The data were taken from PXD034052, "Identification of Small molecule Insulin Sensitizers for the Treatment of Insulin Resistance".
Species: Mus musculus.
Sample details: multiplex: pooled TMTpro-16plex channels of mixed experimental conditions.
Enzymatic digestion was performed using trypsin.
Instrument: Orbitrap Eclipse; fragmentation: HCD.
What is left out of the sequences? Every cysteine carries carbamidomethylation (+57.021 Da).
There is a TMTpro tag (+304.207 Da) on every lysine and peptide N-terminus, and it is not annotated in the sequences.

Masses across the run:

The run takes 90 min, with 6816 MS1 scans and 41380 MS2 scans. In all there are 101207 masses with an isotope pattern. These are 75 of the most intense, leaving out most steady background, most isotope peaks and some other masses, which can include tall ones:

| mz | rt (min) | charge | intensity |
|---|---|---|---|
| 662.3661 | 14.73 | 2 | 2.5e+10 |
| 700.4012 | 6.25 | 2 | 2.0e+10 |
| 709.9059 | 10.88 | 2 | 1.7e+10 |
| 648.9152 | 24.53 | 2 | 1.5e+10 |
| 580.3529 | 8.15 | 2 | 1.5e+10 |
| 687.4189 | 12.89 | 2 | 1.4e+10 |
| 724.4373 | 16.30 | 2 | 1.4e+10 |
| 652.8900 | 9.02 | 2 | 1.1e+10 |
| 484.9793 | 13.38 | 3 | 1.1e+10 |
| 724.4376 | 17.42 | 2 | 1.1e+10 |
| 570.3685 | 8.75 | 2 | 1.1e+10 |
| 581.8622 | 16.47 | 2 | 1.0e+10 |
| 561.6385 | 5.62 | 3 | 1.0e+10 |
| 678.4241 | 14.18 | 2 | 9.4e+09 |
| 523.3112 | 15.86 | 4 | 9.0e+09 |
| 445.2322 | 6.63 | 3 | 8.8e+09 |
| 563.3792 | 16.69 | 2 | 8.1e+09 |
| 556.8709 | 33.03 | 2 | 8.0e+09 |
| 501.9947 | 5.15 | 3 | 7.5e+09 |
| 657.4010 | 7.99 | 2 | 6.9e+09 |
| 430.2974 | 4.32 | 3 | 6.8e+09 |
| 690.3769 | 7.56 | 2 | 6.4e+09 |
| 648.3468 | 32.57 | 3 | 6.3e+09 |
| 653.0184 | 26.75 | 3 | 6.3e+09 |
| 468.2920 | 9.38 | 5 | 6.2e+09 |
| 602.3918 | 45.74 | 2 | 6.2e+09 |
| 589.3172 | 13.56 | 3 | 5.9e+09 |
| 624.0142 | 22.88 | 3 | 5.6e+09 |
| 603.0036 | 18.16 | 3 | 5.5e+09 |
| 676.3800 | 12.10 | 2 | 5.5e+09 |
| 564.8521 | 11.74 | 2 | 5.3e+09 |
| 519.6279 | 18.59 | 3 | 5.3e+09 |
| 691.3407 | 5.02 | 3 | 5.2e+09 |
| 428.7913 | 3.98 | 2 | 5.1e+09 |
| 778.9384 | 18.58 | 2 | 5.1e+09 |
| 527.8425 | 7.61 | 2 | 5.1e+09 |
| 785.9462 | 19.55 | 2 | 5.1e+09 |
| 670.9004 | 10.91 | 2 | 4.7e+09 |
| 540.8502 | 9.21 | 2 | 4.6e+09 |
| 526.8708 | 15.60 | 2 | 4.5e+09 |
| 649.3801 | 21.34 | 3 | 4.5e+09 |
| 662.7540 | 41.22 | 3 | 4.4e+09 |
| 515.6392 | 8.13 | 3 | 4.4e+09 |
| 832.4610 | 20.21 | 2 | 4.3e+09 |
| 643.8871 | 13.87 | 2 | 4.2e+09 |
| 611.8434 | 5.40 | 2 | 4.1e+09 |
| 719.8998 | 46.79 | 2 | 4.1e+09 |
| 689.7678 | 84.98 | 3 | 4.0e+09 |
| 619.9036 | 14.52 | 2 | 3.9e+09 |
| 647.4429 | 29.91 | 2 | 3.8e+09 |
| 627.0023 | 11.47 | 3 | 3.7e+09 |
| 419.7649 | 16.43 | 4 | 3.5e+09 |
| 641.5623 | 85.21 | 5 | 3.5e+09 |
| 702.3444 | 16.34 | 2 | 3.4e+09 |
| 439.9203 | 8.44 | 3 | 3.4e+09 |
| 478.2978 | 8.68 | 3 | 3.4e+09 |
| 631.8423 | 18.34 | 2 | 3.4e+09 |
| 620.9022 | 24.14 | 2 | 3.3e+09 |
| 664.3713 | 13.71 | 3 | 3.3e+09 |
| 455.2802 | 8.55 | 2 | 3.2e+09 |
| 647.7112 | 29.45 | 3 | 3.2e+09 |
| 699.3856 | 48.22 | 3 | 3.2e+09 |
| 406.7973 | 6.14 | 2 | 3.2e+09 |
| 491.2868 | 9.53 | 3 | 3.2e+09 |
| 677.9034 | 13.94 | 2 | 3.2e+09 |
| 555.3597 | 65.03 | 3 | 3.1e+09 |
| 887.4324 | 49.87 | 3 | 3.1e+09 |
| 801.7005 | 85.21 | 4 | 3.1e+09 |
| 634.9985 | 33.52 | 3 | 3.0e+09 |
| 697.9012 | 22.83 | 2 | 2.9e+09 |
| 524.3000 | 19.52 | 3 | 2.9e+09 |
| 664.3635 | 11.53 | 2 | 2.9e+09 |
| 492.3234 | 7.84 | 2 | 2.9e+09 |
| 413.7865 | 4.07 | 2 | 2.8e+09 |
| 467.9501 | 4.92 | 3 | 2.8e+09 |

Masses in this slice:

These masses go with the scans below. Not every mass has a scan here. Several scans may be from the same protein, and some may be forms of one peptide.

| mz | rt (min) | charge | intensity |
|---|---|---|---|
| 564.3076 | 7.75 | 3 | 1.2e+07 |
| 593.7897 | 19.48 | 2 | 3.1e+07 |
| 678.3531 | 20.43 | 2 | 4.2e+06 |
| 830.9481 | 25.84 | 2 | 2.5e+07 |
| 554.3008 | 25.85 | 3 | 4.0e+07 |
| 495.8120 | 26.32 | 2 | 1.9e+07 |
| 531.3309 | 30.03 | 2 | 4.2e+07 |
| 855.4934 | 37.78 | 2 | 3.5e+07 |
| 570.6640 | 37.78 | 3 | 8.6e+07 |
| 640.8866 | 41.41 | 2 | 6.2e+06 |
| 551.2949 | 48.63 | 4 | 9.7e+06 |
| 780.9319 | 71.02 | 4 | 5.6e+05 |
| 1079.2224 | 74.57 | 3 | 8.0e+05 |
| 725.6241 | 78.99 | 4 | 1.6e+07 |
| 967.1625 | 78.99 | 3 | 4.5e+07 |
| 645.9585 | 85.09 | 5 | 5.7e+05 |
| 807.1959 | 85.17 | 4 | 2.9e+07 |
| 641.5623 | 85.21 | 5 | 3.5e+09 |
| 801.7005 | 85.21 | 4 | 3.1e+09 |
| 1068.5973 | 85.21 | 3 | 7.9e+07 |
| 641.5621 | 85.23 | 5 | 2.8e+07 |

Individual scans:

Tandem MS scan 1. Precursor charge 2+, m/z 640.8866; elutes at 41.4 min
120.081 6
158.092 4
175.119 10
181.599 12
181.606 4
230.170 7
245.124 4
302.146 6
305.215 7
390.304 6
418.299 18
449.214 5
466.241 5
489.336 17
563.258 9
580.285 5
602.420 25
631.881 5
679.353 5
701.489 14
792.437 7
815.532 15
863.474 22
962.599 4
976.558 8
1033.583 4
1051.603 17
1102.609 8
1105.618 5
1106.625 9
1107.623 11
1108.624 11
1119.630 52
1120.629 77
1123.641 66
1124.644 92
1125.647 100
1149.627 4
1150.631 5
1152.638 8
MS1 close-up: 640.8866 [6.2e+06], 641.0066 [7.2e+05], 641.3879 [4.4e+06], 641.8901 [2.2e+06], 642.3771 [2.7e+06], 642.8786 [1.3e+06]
Leading candidate: LALVNFGSR
Confidence in the match: very strong
Competing matches: n/a
Peak assignments:
120.081 6 imm. F
158.092 4 y1-NH3
175.119 10 y1
181.599 12 ?
181.606 4 ?
230.170 7 ?
245.124 4 y2-NH3
302.146 6 y3-NH3
305.215 7 tag ion
390.304 6 a1
418.299 18 b1
449.214 5 y4-NH3
466.241 5 y4
489.336 17 b2
563.258 9 y5-NH3
580.285 5 y5
602.420 25 b3
631.881 5 precursor-H2O^2
679.353 5 y6
701.489 14 b4
792.437 7 y7
815.532 15 b5
863.474 22 y8
962.599 4 b6
976.558 8 ?
1033.583 4 ?
1051.603 17 ?
1102.609 8 ?
1105.618 5 ?
1106.625 9 ?
1107.623 11 ?
1108.624 11 ?
1119.630 52 ?
1120.629 77 ?
1123.641 66 ?
1124.644 92 ?
1125.647 100 ?
1149.627 4 ?
1150.631 5 ?
1152.638 8 ?

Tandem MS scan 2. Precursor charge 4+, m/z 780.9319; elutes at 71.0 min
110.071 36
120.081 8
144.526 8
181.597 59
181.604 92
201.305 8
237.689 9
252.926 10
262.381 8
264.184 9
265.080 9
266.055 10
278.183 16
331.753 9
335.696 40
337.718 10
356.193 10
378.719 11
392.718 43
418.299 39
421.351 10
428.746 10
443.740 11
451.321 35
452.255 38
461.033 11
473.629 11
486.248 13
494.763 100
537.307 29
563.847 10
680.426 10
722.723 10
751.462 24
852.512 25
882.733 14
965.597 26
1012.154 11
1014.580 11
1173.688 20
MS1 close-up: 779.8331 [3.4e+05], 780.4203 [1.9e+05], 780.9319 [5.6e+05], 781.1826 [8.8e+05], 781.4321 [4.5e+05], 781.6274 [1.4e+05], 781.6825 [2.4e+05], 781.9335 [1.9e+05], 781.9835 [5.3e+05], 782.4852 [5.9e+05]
Leading candidate: IHDNFGIVEGLM[Oxidation]TTVHAITATQK
Confidence in the match: very strong
Competing matches: n/a
Peak assignments:
110.071 36 imm. H
120.081 8 imm. F
144.526 8 ?
181.597 59 ?
181.604 92 ?
201.305 8 ?
237.689 9 ?
252.926 10 ?
262.381 8 ?
264.184 9 ?
265.080 9 ?
266.055 10 ?
278.183 16 b2^2
331.753 9 ?
335.696 40 b3^2
337.718 10 ?
356.193 10 ?
378.719 11 ?
392.718 43 b4^2
418.299 39 b1
421.351 10 ?
428.746 10 ?
443.740 11 ?
451.321 35 y1
452.255 38 ?
461.033 11 ?
473.629 11 ?
486.248 13 b6-NH3^2
494.763 100 b6^2
537.307 29 ?
563.847 10 ?
680.426 10 y3
722.723 10 ?
751.462 24 y4
852.512 25 y5
882.733 14 ?
965.597 26 y6
1012.154 11 ?
1014.580 11 ?
1173.688 20 y8

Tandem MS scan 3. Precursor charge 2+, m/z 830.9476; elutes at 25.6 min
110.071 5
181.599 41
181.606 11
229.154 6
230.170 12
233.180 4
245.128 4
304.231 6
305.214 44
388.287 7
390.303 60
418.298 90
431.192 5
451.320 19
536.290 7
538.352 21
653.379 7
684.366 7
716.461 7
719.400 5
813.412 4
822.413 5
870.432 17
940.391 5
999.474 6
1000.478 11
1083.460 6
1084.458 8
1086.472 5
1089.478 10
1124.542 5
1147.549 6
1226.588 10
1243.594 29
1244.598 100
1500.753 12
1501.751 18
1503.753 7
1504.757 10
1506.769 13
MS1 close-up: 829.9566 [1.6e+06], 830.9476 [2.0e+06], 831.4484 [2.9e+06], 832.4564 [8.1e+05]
Leading candidate: IPFEGCDSK
Confidence in the match: very strong
Competing matches: n/a
Peak assignments:
110.071 5 ?
181.599 41 ?
181.606 11 ?
229.154 6 ?
230.170 12 ?
233.180 4 ?
245.128 4 internal-PF
304.231 6 ?
305.214 44 tag ion
388.287 7 ?
390.303 60 a1
418.298 90 b1
431.192 5 internal-PFEG
451.320 19 y1
536.290 7 ?
538.352 21 y2
653.379 7 y3
684.366 7 ?
716.461 7 ?
719.400 5 ?
813.412 4 y4
822.413 5 ?
870.432 17 y5
940.391 5 ?
999.474 6 y6
1000.478 11 ?
1083.460 6 ?
1084.458 8 ?
1086.472 5 ?
1089.478 10 ?
1124.542 5 ?
1147.549 6 ?
1226.588 10 ?
1243.594 29 y8
1244.598 100 ?
1500.753 12 ?
1501.751 18 ?
1503.753 7 ?
1504.757 10 ?
1506.769 13 ?

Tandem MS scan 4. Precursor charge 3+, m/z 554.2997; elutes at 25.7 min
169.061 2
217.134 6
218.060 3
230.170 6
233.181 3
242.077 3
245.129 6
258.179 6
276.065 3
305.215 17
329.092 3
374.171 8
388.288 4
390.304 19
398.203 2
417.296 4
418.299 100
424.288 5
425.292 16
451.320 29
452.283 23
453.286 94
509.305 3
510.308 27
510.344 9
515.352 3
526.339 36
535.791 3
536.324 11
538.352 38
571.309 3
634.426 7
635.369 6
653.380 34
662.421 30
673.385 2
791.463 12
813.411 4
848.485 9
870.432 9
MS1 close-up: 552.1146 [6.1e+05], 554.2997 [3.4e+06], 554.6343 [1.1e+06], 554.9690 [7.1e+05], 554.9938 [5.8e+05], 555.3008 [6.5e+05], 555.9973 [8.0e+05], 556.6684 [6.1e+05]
The same neutral mass as scan 3, at another charge and at about the same time. The peaks in common include that scan's b1, y1, y2, y3, y4 and y5.
Leading candidate: IPFEGCDSK
Confidence in the match: very strong
Competing matches: n/a
Peak assignments:
169.061 2 ?
217.134 6 internal-PF-CO
218.060 3 internal-GC
230.170 6 ?
233.181 3 ?
242.077 3 ?
245.129 6 internal-PF
258.179 6 ?
276.065 3 internal-CD
305.215 17 tag ion
329.092 3 ?
374.171 8 internal-PFE
388.288 4 ?
390.304 19 a1
398.203 2 y4-H2O^2
417.296 4 ?
418.299 100 b1
424.288 5 ?
425.292 16 ?
451.320 29 y1
452.283 23 ?
453.286 94 ?
509.305 3 ?
510.308 27 ?
510.344 9 ?
515.352 3 b2
526.339 36 ?
535.791 3 ?
536.324 11 ?
538.352 38 y2
571.309 3 ?
634.426 7 a3
635.369 6 y3-H2O
653.380 34 y3
662.421 30 b3
673.385 2 ?
791.463 12 b4
813.411 4 y4
848.485 9 b5
870.432 9 y5

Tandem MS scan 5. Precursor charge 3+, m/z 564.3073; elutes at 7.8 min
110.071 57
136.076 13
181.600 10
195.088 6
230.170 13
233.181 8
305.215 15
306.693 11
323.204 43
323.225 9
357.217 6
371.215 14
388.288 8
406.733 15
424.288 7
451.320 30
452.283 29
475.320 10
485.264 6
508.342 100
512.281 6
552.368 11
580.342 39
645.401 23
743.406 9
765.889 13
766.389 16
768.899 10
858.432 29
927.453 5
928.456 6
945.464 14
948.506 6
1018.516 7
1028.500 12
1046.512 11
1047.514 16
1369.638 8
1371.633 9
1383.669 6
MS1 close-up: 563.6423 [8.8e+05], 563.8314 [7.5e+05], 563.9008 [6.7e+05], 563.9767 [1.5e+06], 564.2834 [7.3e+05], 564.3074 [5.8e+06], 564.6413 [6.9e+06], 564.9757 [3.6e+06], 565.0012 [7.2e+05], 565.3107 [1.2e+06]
Leading candidate: FQYDSTHGK
Confidence in the match: very strong
Competing matches: n/a
Peak assignments:
110.071 57 imm. H
136.076 13 imm. Y
181.600 10 ?
195.088 6 internal-HG
230.170 13 ?
233.181 8 ?
305.215 15 tag ion
306.693 11 ?
323.204 43 y3^2
323.225 9 ?
357.217 6 ?
371.215 14 ?
388.288 8 ?
406.733 15 ?
424.288 7 a1
451.320 30 y1
452.283 29 b1
475.320 10 ?
485.264 6 ?
508.342 100 y2
512.281 6 ?
552.368 11 ?
580.342 39 b2
645.401 23 y3
743.406 9 b3
765.889 13 ?
766.389 16 ?
768.899 10 ?
858.432 29 b4
927.453 5 b5-H2O
928.456 6 b5-H2O+i
945.464 14 b5
948.506 6 y6
1018.516 7 a6
1028.500 12 b6-H2O
1046.512 11 b6
1047.514 16 ?
1369.638 8 ?
1371.633 9 ?
1383.669 6 ?

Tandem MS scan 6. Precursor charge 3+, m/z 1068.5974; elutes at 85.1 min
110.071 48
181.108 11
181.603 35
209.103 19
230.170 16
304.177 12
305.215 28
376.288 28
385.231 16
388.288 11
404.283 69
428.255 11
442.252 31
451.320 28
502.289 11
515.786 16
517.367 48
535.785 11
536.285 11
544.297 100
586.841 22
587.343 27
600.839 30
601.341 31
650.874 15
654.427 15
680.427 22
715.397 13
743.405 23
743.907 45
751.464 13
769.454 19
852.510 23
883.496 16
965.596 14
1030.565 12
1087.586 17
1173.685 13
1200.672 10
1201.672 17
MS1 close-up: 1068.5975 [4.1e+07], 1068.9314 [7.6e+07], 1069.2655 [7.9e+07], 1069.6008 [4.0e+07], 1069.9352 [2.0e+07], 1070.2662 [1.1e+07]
Relative to scan 2, this peptide measures about 83.07 Da heavier. The peaks in common include that scan's y1, y3, y4, y5, y6 and y8.
Leading candidate: VIHDNFGIVEGLMTTVHAITATQK
Confidence in the match: very strong
Competing matches: n/a
Peak assignments:
110.071 48 imm. H
181.108 11 internal-HA-CO
181.603 35 ?
209.103 19 internal-HA
230.170 16 ?
304.177 12 ?
305.215 28 tag ion
376.288 28 a1
385.231 16 b4^2
388.288 11 ?
404.283 69 b1
428.255 11 ?
442.252 31 b5^2
451.320 28 y1
502.289 11 ?
515.786 16 b6^2
517.367 48 b2
535.785 11 b7-NH3^2
536.285 11 b7-NH3^2+i
544.297 100 b7^2
586.841 22 ?
587.343 27 ?
600.839 30 b8^2
601.341 31 b8^2+i
650.874 15 ?
654.427 15 b3
680.427 22 y3
715.397 13 ?
743.405 23 b11^2
743.907 45 ?
751.464 13 y4
769.454 19 b4
852.510 23 y5
883.496 16 b5
965.596 14 y6
1030.565 12 b6
1087.586 17 b7
1173.685 13 y8
1200.672 10 b8
1201.672 17 ?

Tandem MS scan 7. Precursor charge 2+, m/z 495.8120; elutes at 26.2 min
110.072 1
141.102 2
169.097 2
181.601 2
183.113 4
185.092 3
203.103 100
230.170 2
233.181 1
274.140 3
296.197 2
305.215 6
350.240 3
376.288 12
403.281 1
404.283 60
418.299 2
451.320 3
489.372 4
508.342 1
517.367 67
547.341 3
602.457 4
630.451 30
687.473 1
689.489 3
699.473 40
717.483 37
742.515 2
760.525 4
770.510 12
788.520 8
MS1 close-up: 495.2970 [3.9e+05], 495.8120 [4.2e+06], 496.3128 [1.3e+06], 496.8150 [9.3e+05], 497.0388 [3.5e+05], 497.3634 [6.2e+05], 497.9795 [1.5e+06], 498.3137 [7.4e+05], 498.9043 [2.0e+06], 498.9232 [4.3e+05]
Leading candidate: VIISAPS
Confidence in the match: strong
Competing matches: n/a
Peak assignments:
110.072 1 ?
141.102 2 internal-AP-CO
169.097 2 internal-AP
181.601 2 ?
183.113 4 ?
185.092 3 y2-H2O
203.103 100 y2
230.170 2 ?
233.181 1 ?
274.140 3 y3
296.197 2 ?
305.215 6 tag ion
350.240 3 ?
376.288 12 a1
403.281 1 ?
404.283 60 b1
418.299 2 ?
451.320 3 ?
489.372 4 a2
508.342 1 ?
517.367 67 b2
547.341 3 ?
602.457 4 a3
630.451 30 b3
687.473 1 ?
689.489 3 a4
699.473 40 b4-H2O
717.483 37 b4
742.515 2 ?
760.525 4 a5
770.510 12 b5-H2O
788.520 8 b5

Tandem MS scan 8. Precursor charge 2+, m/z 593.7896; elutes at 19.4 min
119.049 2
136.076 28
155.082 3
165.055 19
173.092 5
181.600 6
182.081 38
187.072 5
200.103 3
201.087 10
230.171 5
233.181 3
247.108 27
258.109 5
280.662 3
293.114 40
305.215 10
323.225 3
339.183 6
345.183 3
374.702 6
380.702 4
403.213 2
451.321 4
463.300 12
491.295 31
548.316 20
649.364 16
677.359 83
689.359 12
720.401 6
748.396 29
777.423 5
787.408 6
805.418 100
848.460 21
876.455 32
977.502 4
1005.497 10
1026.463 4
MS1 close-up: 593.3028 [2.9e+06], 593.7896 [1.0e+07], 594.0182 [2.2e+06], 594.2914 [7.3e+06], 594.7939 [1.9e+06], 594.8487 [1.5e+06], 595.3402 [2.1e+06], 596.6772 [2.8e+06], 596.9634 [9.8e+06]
Leading candidate: WGEAGAEY
Confidence in the match: very strong
Competing matches: n/a
Peak assignments:
119.049 2 ?
136.076 28 imm. Y
155.082 3 ?
165.055 19 ?
173.092 5 internal-EA-CO
181.600 6 ?
182.081 38 y1
187.072 5 internal-GE
200.103 3 internal-AGA
201.087 10 internal-EA
230.171 5 ?
233.181 3 ?
247.108 27 ?
258.109 5 internal-GEA
280.662 3 ?
293.114 40 y2-H2O
305.215 10 tag ion
323.225 3 ?
339.183 6 ?
345.183 3 ?
374.702 6 ?
380.702 4 ?
403.213 2 ?
451.321 4 ?
463.300 12 a1
491.295 31 b1
548.316 20 b2
649.364 16 a3
677.359 83 b3
689.359 12 ?
720.401 6 a4
748.396 29 b4
777.423 5 a5
787.408 6 b5-H2O
805.418 100 b5
848.460 21 a6
876.455 32 b6
977.502 4 a7
1005.497 10 b7
1026.463 4 ?

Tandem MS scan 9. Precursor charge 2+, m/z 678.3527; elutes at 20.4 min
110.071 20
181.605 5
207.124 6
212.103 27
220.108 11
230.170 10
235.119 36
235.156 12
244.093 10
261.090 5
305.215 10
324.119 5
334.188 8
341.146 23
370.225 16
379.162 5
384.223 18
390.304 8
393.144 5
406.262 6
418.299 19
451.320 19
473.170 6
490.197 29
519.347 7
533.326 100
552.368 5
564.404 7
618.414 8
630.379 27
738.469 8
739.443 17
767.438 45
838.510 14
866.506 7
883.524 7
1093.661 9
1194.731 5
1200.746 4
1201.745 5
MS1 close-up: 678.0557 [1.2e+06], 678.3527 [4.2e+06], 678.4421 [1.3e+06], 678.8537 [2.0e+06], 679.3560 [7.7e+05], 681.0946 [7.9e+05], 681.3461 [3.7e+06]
Leading candidate: IDPHVPNEM
Confidence in the match: very strong
Competing matches: n/a
Peak assignments:
110.071 20 imm. H
181.605 5 ?
207.124 6 internal-PH-CO
212.103 27 internal-PN
220.108 11 ?
230.170 10 ?
235.119 36 internal-PH
235.156 12 ?
244.093 10 internal-NE
261.090 5 y2-H2O
305.215 10 tag ion
324.119 5 ?
334.188 8 internal-PHV
341.146 23 internal-PNE
370.225 16 ?
379.162 5 ?
384.223 18 b4^2
390.304 8 a1
393.144 5 y3
406.262 6 ?
418.299 19 b1
451.320 19 ?
473.170 6 y4-NH3
490.197 29 y4
519.347 7 ?
533.326 100 b2
552.368 5 ?
564.404 7 ?
618.414 8 ?
630.379 27 b3
738.469 8 ?
739.443 17 a4
767.438 45 b4
838.510 14 a5
866.506 7 b5
883.524 7 ?
1093.661 9 ?
1194.731 5 ?
1200.746 4 ?
1201.745 5 ?

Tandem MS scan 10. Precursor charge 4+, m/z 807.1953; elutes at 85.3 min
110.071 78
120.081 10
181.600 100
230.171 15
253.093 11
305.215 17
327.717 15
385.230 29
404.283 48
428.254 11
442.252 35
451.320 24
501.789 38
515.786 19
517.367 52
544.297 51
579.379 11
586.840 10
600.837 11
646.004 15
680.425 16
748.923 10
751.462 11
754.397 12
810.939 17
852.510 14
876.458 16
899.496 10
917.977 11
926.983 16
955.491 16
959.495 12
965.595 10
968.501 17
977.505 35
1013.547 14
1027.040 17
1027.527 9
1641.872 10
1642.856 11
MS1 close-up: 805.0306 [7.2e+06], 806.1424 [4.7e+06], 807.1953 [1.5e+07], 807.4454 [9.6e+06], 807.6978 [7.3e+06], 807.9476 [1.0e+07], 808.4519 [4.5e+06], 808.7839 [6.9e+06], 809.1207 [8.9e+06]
Compared with scan 6, this peptide measures about 21.98 Da heavier. The peaks in common include scan 6's b6^2, b7^2, b8^2, y1, y3, y4, y5 and y6. Moved by the same mass, divided by the ion's charge: that scan's b11^2 to 754.397.
Leading candidate: VIHDNFGIVEGLMTTVHAITATQK, carrying a sodium ion in place of a proton (+21.982 Da) at an undetermined site
Confidence in the match: strong
Competing matches: n/a
Peak assignments:
110.071 78 imm. H
120.081 10 imm. F
181.600 100 ?
230.171 15 ?
253.093 11 internal-HD
305.215 17 tag ion
327.717 15 b3^2
385.230 29 b4^2
404.283 48 b1
428.254 11 ?
442.252 35 b5^2
451.320 24 y1
501.789 38 ?
515.786 19 b6^2
517.367 52 b2
544.297 51 b7^2
579.379 11 y2
586.840 10 ?
600.837 11 b8^2
646.004 15 ?
680.425 16 y3
748.923 10 ?
751.462 11 y4
754.397 12 b11^2
810.939 17 b12^2
852.510 14 y5
876.458 16 b13^2
899.496 10 ?
917.977 11 b14-H2O^2
926.983 16 b14^2
955.491 16 ?
959.495 12 ?
965.595 10 y6
968.501 17 b15-H2O^2
977.505 35 b15^2
1013.547 14 y16^2
1027.040 17 b16^2
1027.527 9 ?
1641.872 10 ?
1642.856 11 ?

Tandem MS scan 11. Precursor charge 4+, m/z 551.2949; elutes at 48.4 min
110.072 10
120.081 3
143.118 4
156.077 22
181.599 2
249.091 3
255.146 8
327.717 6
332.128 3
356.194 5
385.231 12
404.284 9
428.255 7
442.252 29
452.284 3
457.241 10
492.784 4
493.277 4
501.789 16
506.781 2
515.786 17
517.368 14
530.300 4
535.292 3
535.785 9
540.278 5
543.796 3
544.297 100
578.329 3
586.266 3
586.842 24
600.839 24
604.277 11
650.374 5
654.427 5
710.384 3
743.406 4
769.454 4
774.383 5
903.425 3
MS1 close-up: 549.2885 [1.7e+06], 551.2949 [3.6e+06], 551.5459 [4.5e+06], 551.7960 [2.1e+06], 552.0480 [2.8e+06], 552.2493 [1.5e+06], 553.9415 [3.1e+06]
Compared with scan 6, the neutral mass is about 1001.62 Da lighter. The peaks in common include scan 6's b3, b4, b4^2, b5^2, b6^2, b7^2, b8^2 and b11^2.
Leading candidate: VIHDNFGIVEGLM[Oxidation]TTVH
Confidence in the match: very strong
Competing matches: n/a
Peak assignments:
110.072 10 imm. H
120.081 3 imm. F
143.118 4 ?
156.077 22 y1
181.599 2 ?
249.091 3 internal-M[Oxidation]T
255.146 8 y2
327.717 6 b3^2
332.128 3 ?
356.194 5 y3
385.231 12 b4^2
404.284 9 b1
428.255 7 ?
442.252 29 b5^2
452.284 3 ?
457.241 10 y4
492.784 4 ?
493.277 4 ?
501.789 16 ?
506.781 2 b6-H2O^2
515.786 17 b6^2
517.368 14 b2
530.300 4 ?
535.292 3 b7-H2O^2
535.785 9 b7-NH3^2
540.278 5 y5-CH4SO
543.796 3 ?
544.297 100 b7^2
578.329 3 ?
586.266 3 y5-H2O
586.842 24 ?
600.839 24 b8^2
604.277 11 y5
650.374 5 b9^2
654.427 5 b3
710.384 3 y7-CH4SO
743.406 4 b11^2
769.454 4 b4
774.383 5 y7
903.425 3 y8

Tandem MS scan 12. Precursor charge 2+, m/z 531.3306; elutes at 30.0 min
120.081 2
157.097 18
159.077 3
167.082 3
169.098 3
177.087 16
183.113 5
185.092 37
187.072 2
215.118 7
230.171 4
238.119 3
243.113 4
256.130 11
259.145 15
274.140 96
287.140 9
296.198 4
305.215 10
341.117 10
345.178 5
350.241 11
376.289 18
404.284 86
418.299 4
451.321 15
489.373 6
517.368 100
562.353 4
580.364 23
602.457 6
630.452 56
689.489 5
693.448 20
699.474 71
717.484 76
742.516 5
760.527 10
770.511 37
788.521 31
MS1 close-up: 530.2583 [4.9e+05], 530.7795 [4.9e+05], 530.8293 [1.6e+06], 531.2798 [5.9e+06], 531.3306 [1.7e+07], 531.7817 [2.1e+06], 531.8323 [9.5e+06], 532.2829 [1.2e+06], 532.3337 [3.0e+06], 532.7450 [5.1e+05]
Compared with scan 7, this peptide measures about 71.04 Da heavier. Shared peaks include that scan's b1, b2, b3, b4 and b5. Moved by the same mass: scan 7's y2 to 274.140 (y3 here), y3 to 345.178 (y4 here).
Leading candidate: VIISAPSA
Confidence in the match: very strong
Competing matches: n/a
Peak assignments:
120.081 2 ?
157.097 18 internal-PS-CO
159.077 3 y2-H2O
167.082 3 internal-PS-H2O
169.098 3 internal-AP
177.087 16 y2
183.113 5 ?
185.092 37 internal-PS
187.072 2 ?
215.118 7 ?
230.171 4 ?
238.119 3 ?
243.113 4 ?
256.130 11 y3-H2O
259.145 15 ?
274.140 96 y3
287.140 9 ?
296.198 4 ?
305.215 10 tag ion
341.117 10 ?
345.178 5 y4
350.241 11 ?
376.289 18 a1
404.284 86 b1
418.299 4 ?
451.321 15 ?
489.373 6 a2
517.368 100 b2
562.353 4 ?
580.364 23 ?
602.457 6 a3
630.452 56 b3
689.489 5 a4
693.448 20 ?
699.474 71 b4-H2O
717.484 76 b4
742.516 5 ?
760.527 10 a5
770.511 37 b5-H2O
788.521 31 b5

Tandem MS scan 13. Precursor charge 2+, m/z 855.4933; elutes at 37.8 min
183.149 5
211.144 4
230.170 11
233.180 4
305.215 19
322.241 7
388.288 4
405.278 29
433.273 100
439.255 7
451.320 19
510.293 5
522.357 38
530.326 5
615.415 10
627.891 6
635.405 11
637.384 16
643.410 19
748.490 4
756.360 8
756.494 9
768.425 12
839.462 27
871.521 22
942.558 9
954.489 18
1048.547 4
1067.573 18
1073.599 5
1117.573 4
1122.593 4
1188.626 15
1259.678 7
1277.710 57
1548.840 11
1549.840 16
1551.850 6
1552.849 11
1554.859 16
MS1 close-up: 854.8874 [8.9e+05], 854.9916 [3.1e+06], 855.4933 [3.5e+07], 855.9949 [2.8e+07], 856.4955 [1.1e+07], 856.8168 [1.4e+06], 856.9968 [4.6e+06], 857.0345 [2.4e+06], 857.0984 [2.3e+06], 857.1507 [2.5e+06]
Leading candidate: QPILDAMDAK
Confidence in the match: very strong
Competing matches: n/a
Peak assignments:
183.149 5 internal-PI-CO
211.144 4 internal-PI
230.170 11 ?
233.180 4 ?
305.215 19 tag ion
322.241 7 ?
388.288 4 ?
405.278 29 a1
433.273 100 b1
439.255 7 internal-PILD
451.320 19 y1
510.293 5 internal-PILDA
522.357 38 y2
530.326 5 b2
615.415 10 a3
627.891 6 ?
635.405 11 ?
637.384 16 y3
643.410 19 b3
748.490 4 ?
756.360 8 ?
756.494 9 b4
768.425 12 y4
839.462 27 y5
871.521 22 b5
942.558 9 b6
954.489 18 y6
1048.547 4 ?
1067.573 18 y7
1073.599 5 b7
1117.573 4 ?
1122.593 4 ?
1188.626 15 b8
1259.678 7 ?
1277.710 57 y9
1548.840 11 ?
1549.840 16 ?
1551.850 6 ?
1552.849 11 ?
1554.859 16 ?

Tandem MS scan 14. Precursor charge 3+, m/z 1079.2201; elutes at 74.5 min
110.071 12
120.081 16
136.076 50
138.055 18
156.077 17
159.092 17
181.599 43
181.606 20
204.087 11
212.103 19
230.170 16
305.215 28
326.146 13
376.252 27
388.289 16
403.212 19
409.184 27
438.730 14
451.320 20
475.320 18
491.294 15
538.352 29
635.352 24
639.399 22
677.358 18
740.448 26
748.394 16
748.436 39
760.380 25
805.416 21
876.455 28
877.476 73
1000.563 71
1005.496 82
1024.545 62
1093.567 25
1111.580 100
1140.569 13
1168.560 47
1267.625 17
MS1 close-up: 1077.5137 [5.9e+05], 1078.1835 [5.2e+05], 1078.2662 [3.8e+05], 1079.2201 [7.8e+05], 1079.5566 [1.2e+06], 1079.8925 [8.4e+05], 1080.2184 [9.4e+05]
Against scan 8, this peptide measures about 2049.07 Da heavier. The peaks in common include that scan's b1, b3, b4, b5, b6 and b7.
Leading candidate: WGEAGAEYVVESTGVFTTMEKAGAH
Confidence in the match: strong
Competing matches: n/a
Peak assignments:
110.071 12 imm. H
120.081 16 imm. F
136.076 50 imm. Y
138.055 18 ?
156.077 17 y1
159.092 17 imm. W
181.599 43 ?
181.606 20 ?
204.087 11 ?
212.103 19 ?
230.170 16 ?
305.215 28 tag ion
326.146 13 ?
376.252 27 ?
388.289 16 ?
403.212 19 ?
409.184 27 ?
438.730 14 ?
451.320 20 ?
475.320 18 ?
491.294 15 b1
538.352 29 ?
635.352 24 ?
639.399 22 ?
677.358 18 b3
740.448 26 ?
748.394 16 b4
748.436 39 ?
760.380 25 ?
805.416 21 b5
876.455 28 b6
877.476 73 ?
1000.563 71 ?
1005.496 82 b7
1024.545 62 ?
1093.567 25 ?
1111.580 100 ?
1140.569 13 a8
1168.560 47 b8
1267.625 17 b9

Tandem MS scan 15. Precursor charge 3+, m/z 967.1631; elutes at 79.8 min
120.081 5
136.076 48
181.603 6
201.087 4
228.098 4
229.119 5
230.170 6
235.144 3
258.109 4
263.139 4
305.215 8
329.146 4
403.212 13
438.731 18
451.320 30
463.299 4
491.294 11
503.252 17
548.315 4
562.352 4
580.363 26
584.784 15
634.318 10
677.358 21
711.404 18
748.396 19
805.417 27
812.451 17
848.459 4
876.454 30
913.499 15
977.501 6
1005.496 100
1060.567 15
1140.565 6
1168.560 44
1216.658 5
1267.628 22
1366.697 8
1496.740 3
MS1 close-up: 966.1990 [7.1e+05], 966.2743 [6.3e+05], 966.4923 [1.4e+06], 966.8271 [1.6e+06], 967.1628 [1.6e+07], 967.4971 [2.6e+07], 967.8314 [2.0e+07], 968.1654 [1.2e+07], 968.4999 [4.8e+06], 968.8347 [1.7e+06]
Against scan 14, this peptide measures about 336.17 Da lighter. The peaks in common include scan 14's b1, b3, b4, b5, b6, b7, b8 and b9.
Leading candidate: WGEAGAEYVVESTGVFTTMEK
Confidence in the match: very strong
Competing matches: n/a
Peak assignments:
120.081 5 imm. F
136.076 48 imm. Y
181.603 6 ?
201.087 4 internal-EA
228.098 4 ?
229.119 5 internal-VE
230.170 6 ?
235.144 3 internal-YV-CO
258.109 4 internal-GEA
263.139 4 internal-YV
305.215 8 tag ion
329.146 4 internal-EAGA
403.212 13 ?
438.731 18 ?
451.320 30 y1
463.299 4 a1
491.294 11 b1
503.252 17 ?
548.315 4 b2
562.352 4 y2-H2O
580.363 26 y2
584.784 15 ?
634.318 10 ?
677.358 21 b3
711.404 18 y3
748.396 19 b4
805.417 27 b5
812.451 17 y4
848.459 4 a6
876.454 30 b6
913.499 15 y5
977.501 6 a7
1005.496 100 b7
1060.567 15 y6
1140.565 6 a8
1168.560 44 b8
1216.658 5 y8
1267.628 22 b9
1366.697 8 b10
1496.740 3 ?

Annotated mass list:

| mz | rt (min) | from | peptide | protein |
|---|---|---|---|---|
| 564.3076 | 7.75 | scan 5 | FQYDSTHGK | Gapdh |
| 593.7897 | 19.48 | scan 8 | WGEAGAEY | Gapdh |
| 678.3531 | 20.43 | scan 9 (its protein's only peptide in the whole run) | IDPHVPNEM | Lancl1 (rests on one peptide) |
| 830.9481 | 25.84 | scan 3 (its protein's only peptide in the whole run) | IPFEGCDSK | Mlkl (rests on one peptide) |
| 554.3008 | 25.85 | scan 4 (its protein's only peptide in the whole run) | IPFEGCDSK | Mlkl (rests on one peptide) |
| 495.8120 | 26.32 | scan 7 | VIISAPS | Gapdh |
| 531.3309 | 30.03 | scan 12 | VIISAPSA | Gapdh |
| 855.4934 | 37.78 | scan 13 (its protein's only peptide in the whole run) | QPILDAMDAK | Stk3 (rests on one peptide) |
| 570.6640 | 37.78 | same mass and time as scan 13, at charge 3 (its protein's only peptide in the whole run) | QPILDAMDAK | Stk3 (rests on one peptide) |
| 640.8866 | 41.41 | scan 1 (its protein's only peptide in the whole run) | LALVNFGSR | Gatc (rests on one peptide) |
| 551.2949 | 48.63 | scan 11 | VIHDNFGIVEGLM[Oxidation]TTVH | Gapdh |
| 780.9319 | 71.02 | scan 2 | IHDNFGIVEGLM[Oxidation]TTVHAITATQK | Gapdh |
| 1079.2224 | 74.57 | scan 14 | WGEAGAEYVVESTGVFTTMEKAGAH | Gapdh |
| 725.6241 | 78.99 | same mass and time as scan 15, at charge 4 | WGEAGAEYVVESTGVFTTMEK | Gapdh |
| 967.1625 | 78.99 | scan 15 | WGEAGAEYVVESTGVFTTMEK | Gapdh |
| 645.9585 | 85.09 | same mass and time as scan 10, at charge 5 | VIHDNFGIVEGLMTTVHAITATQK with a sodium ion in place of a proton (+21.982 Da) (unlocalised) | Gapdh |
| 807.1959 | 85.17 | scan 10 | VIHDNFGIVEGLMTTVHAITATQK + a sodium ion in place of a proton (+21.982 Da) (site open) | Gapdh |
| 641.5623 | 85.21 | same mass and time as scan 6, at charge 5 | VIHDNFGIVEGLMTTVHAITATQK | Gapdh |
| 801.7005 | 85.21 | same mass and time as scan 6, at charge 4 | VIHDNFGIVEGLMTTVHAITATQK | Gapdh |
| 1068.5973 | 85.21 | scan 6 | VIHDNFGIVEGLMTTVHAITATQK | Gapdh |
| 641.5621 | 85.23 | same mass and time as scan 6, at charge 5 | VIHDNFGIVEGLMTTVHAITATQK | Gapdh |

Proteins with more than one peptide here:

- Scans 2, 5, 6, 7, 8, 10, 11, 12, 14 and 15: 9 peptides of Glyceraldehyde-3-phosphate dehydrogenase (Gapdh, P16858). These scans cover residues 45-53, 85-109, 117-124 and 161-184 of its 333 residues.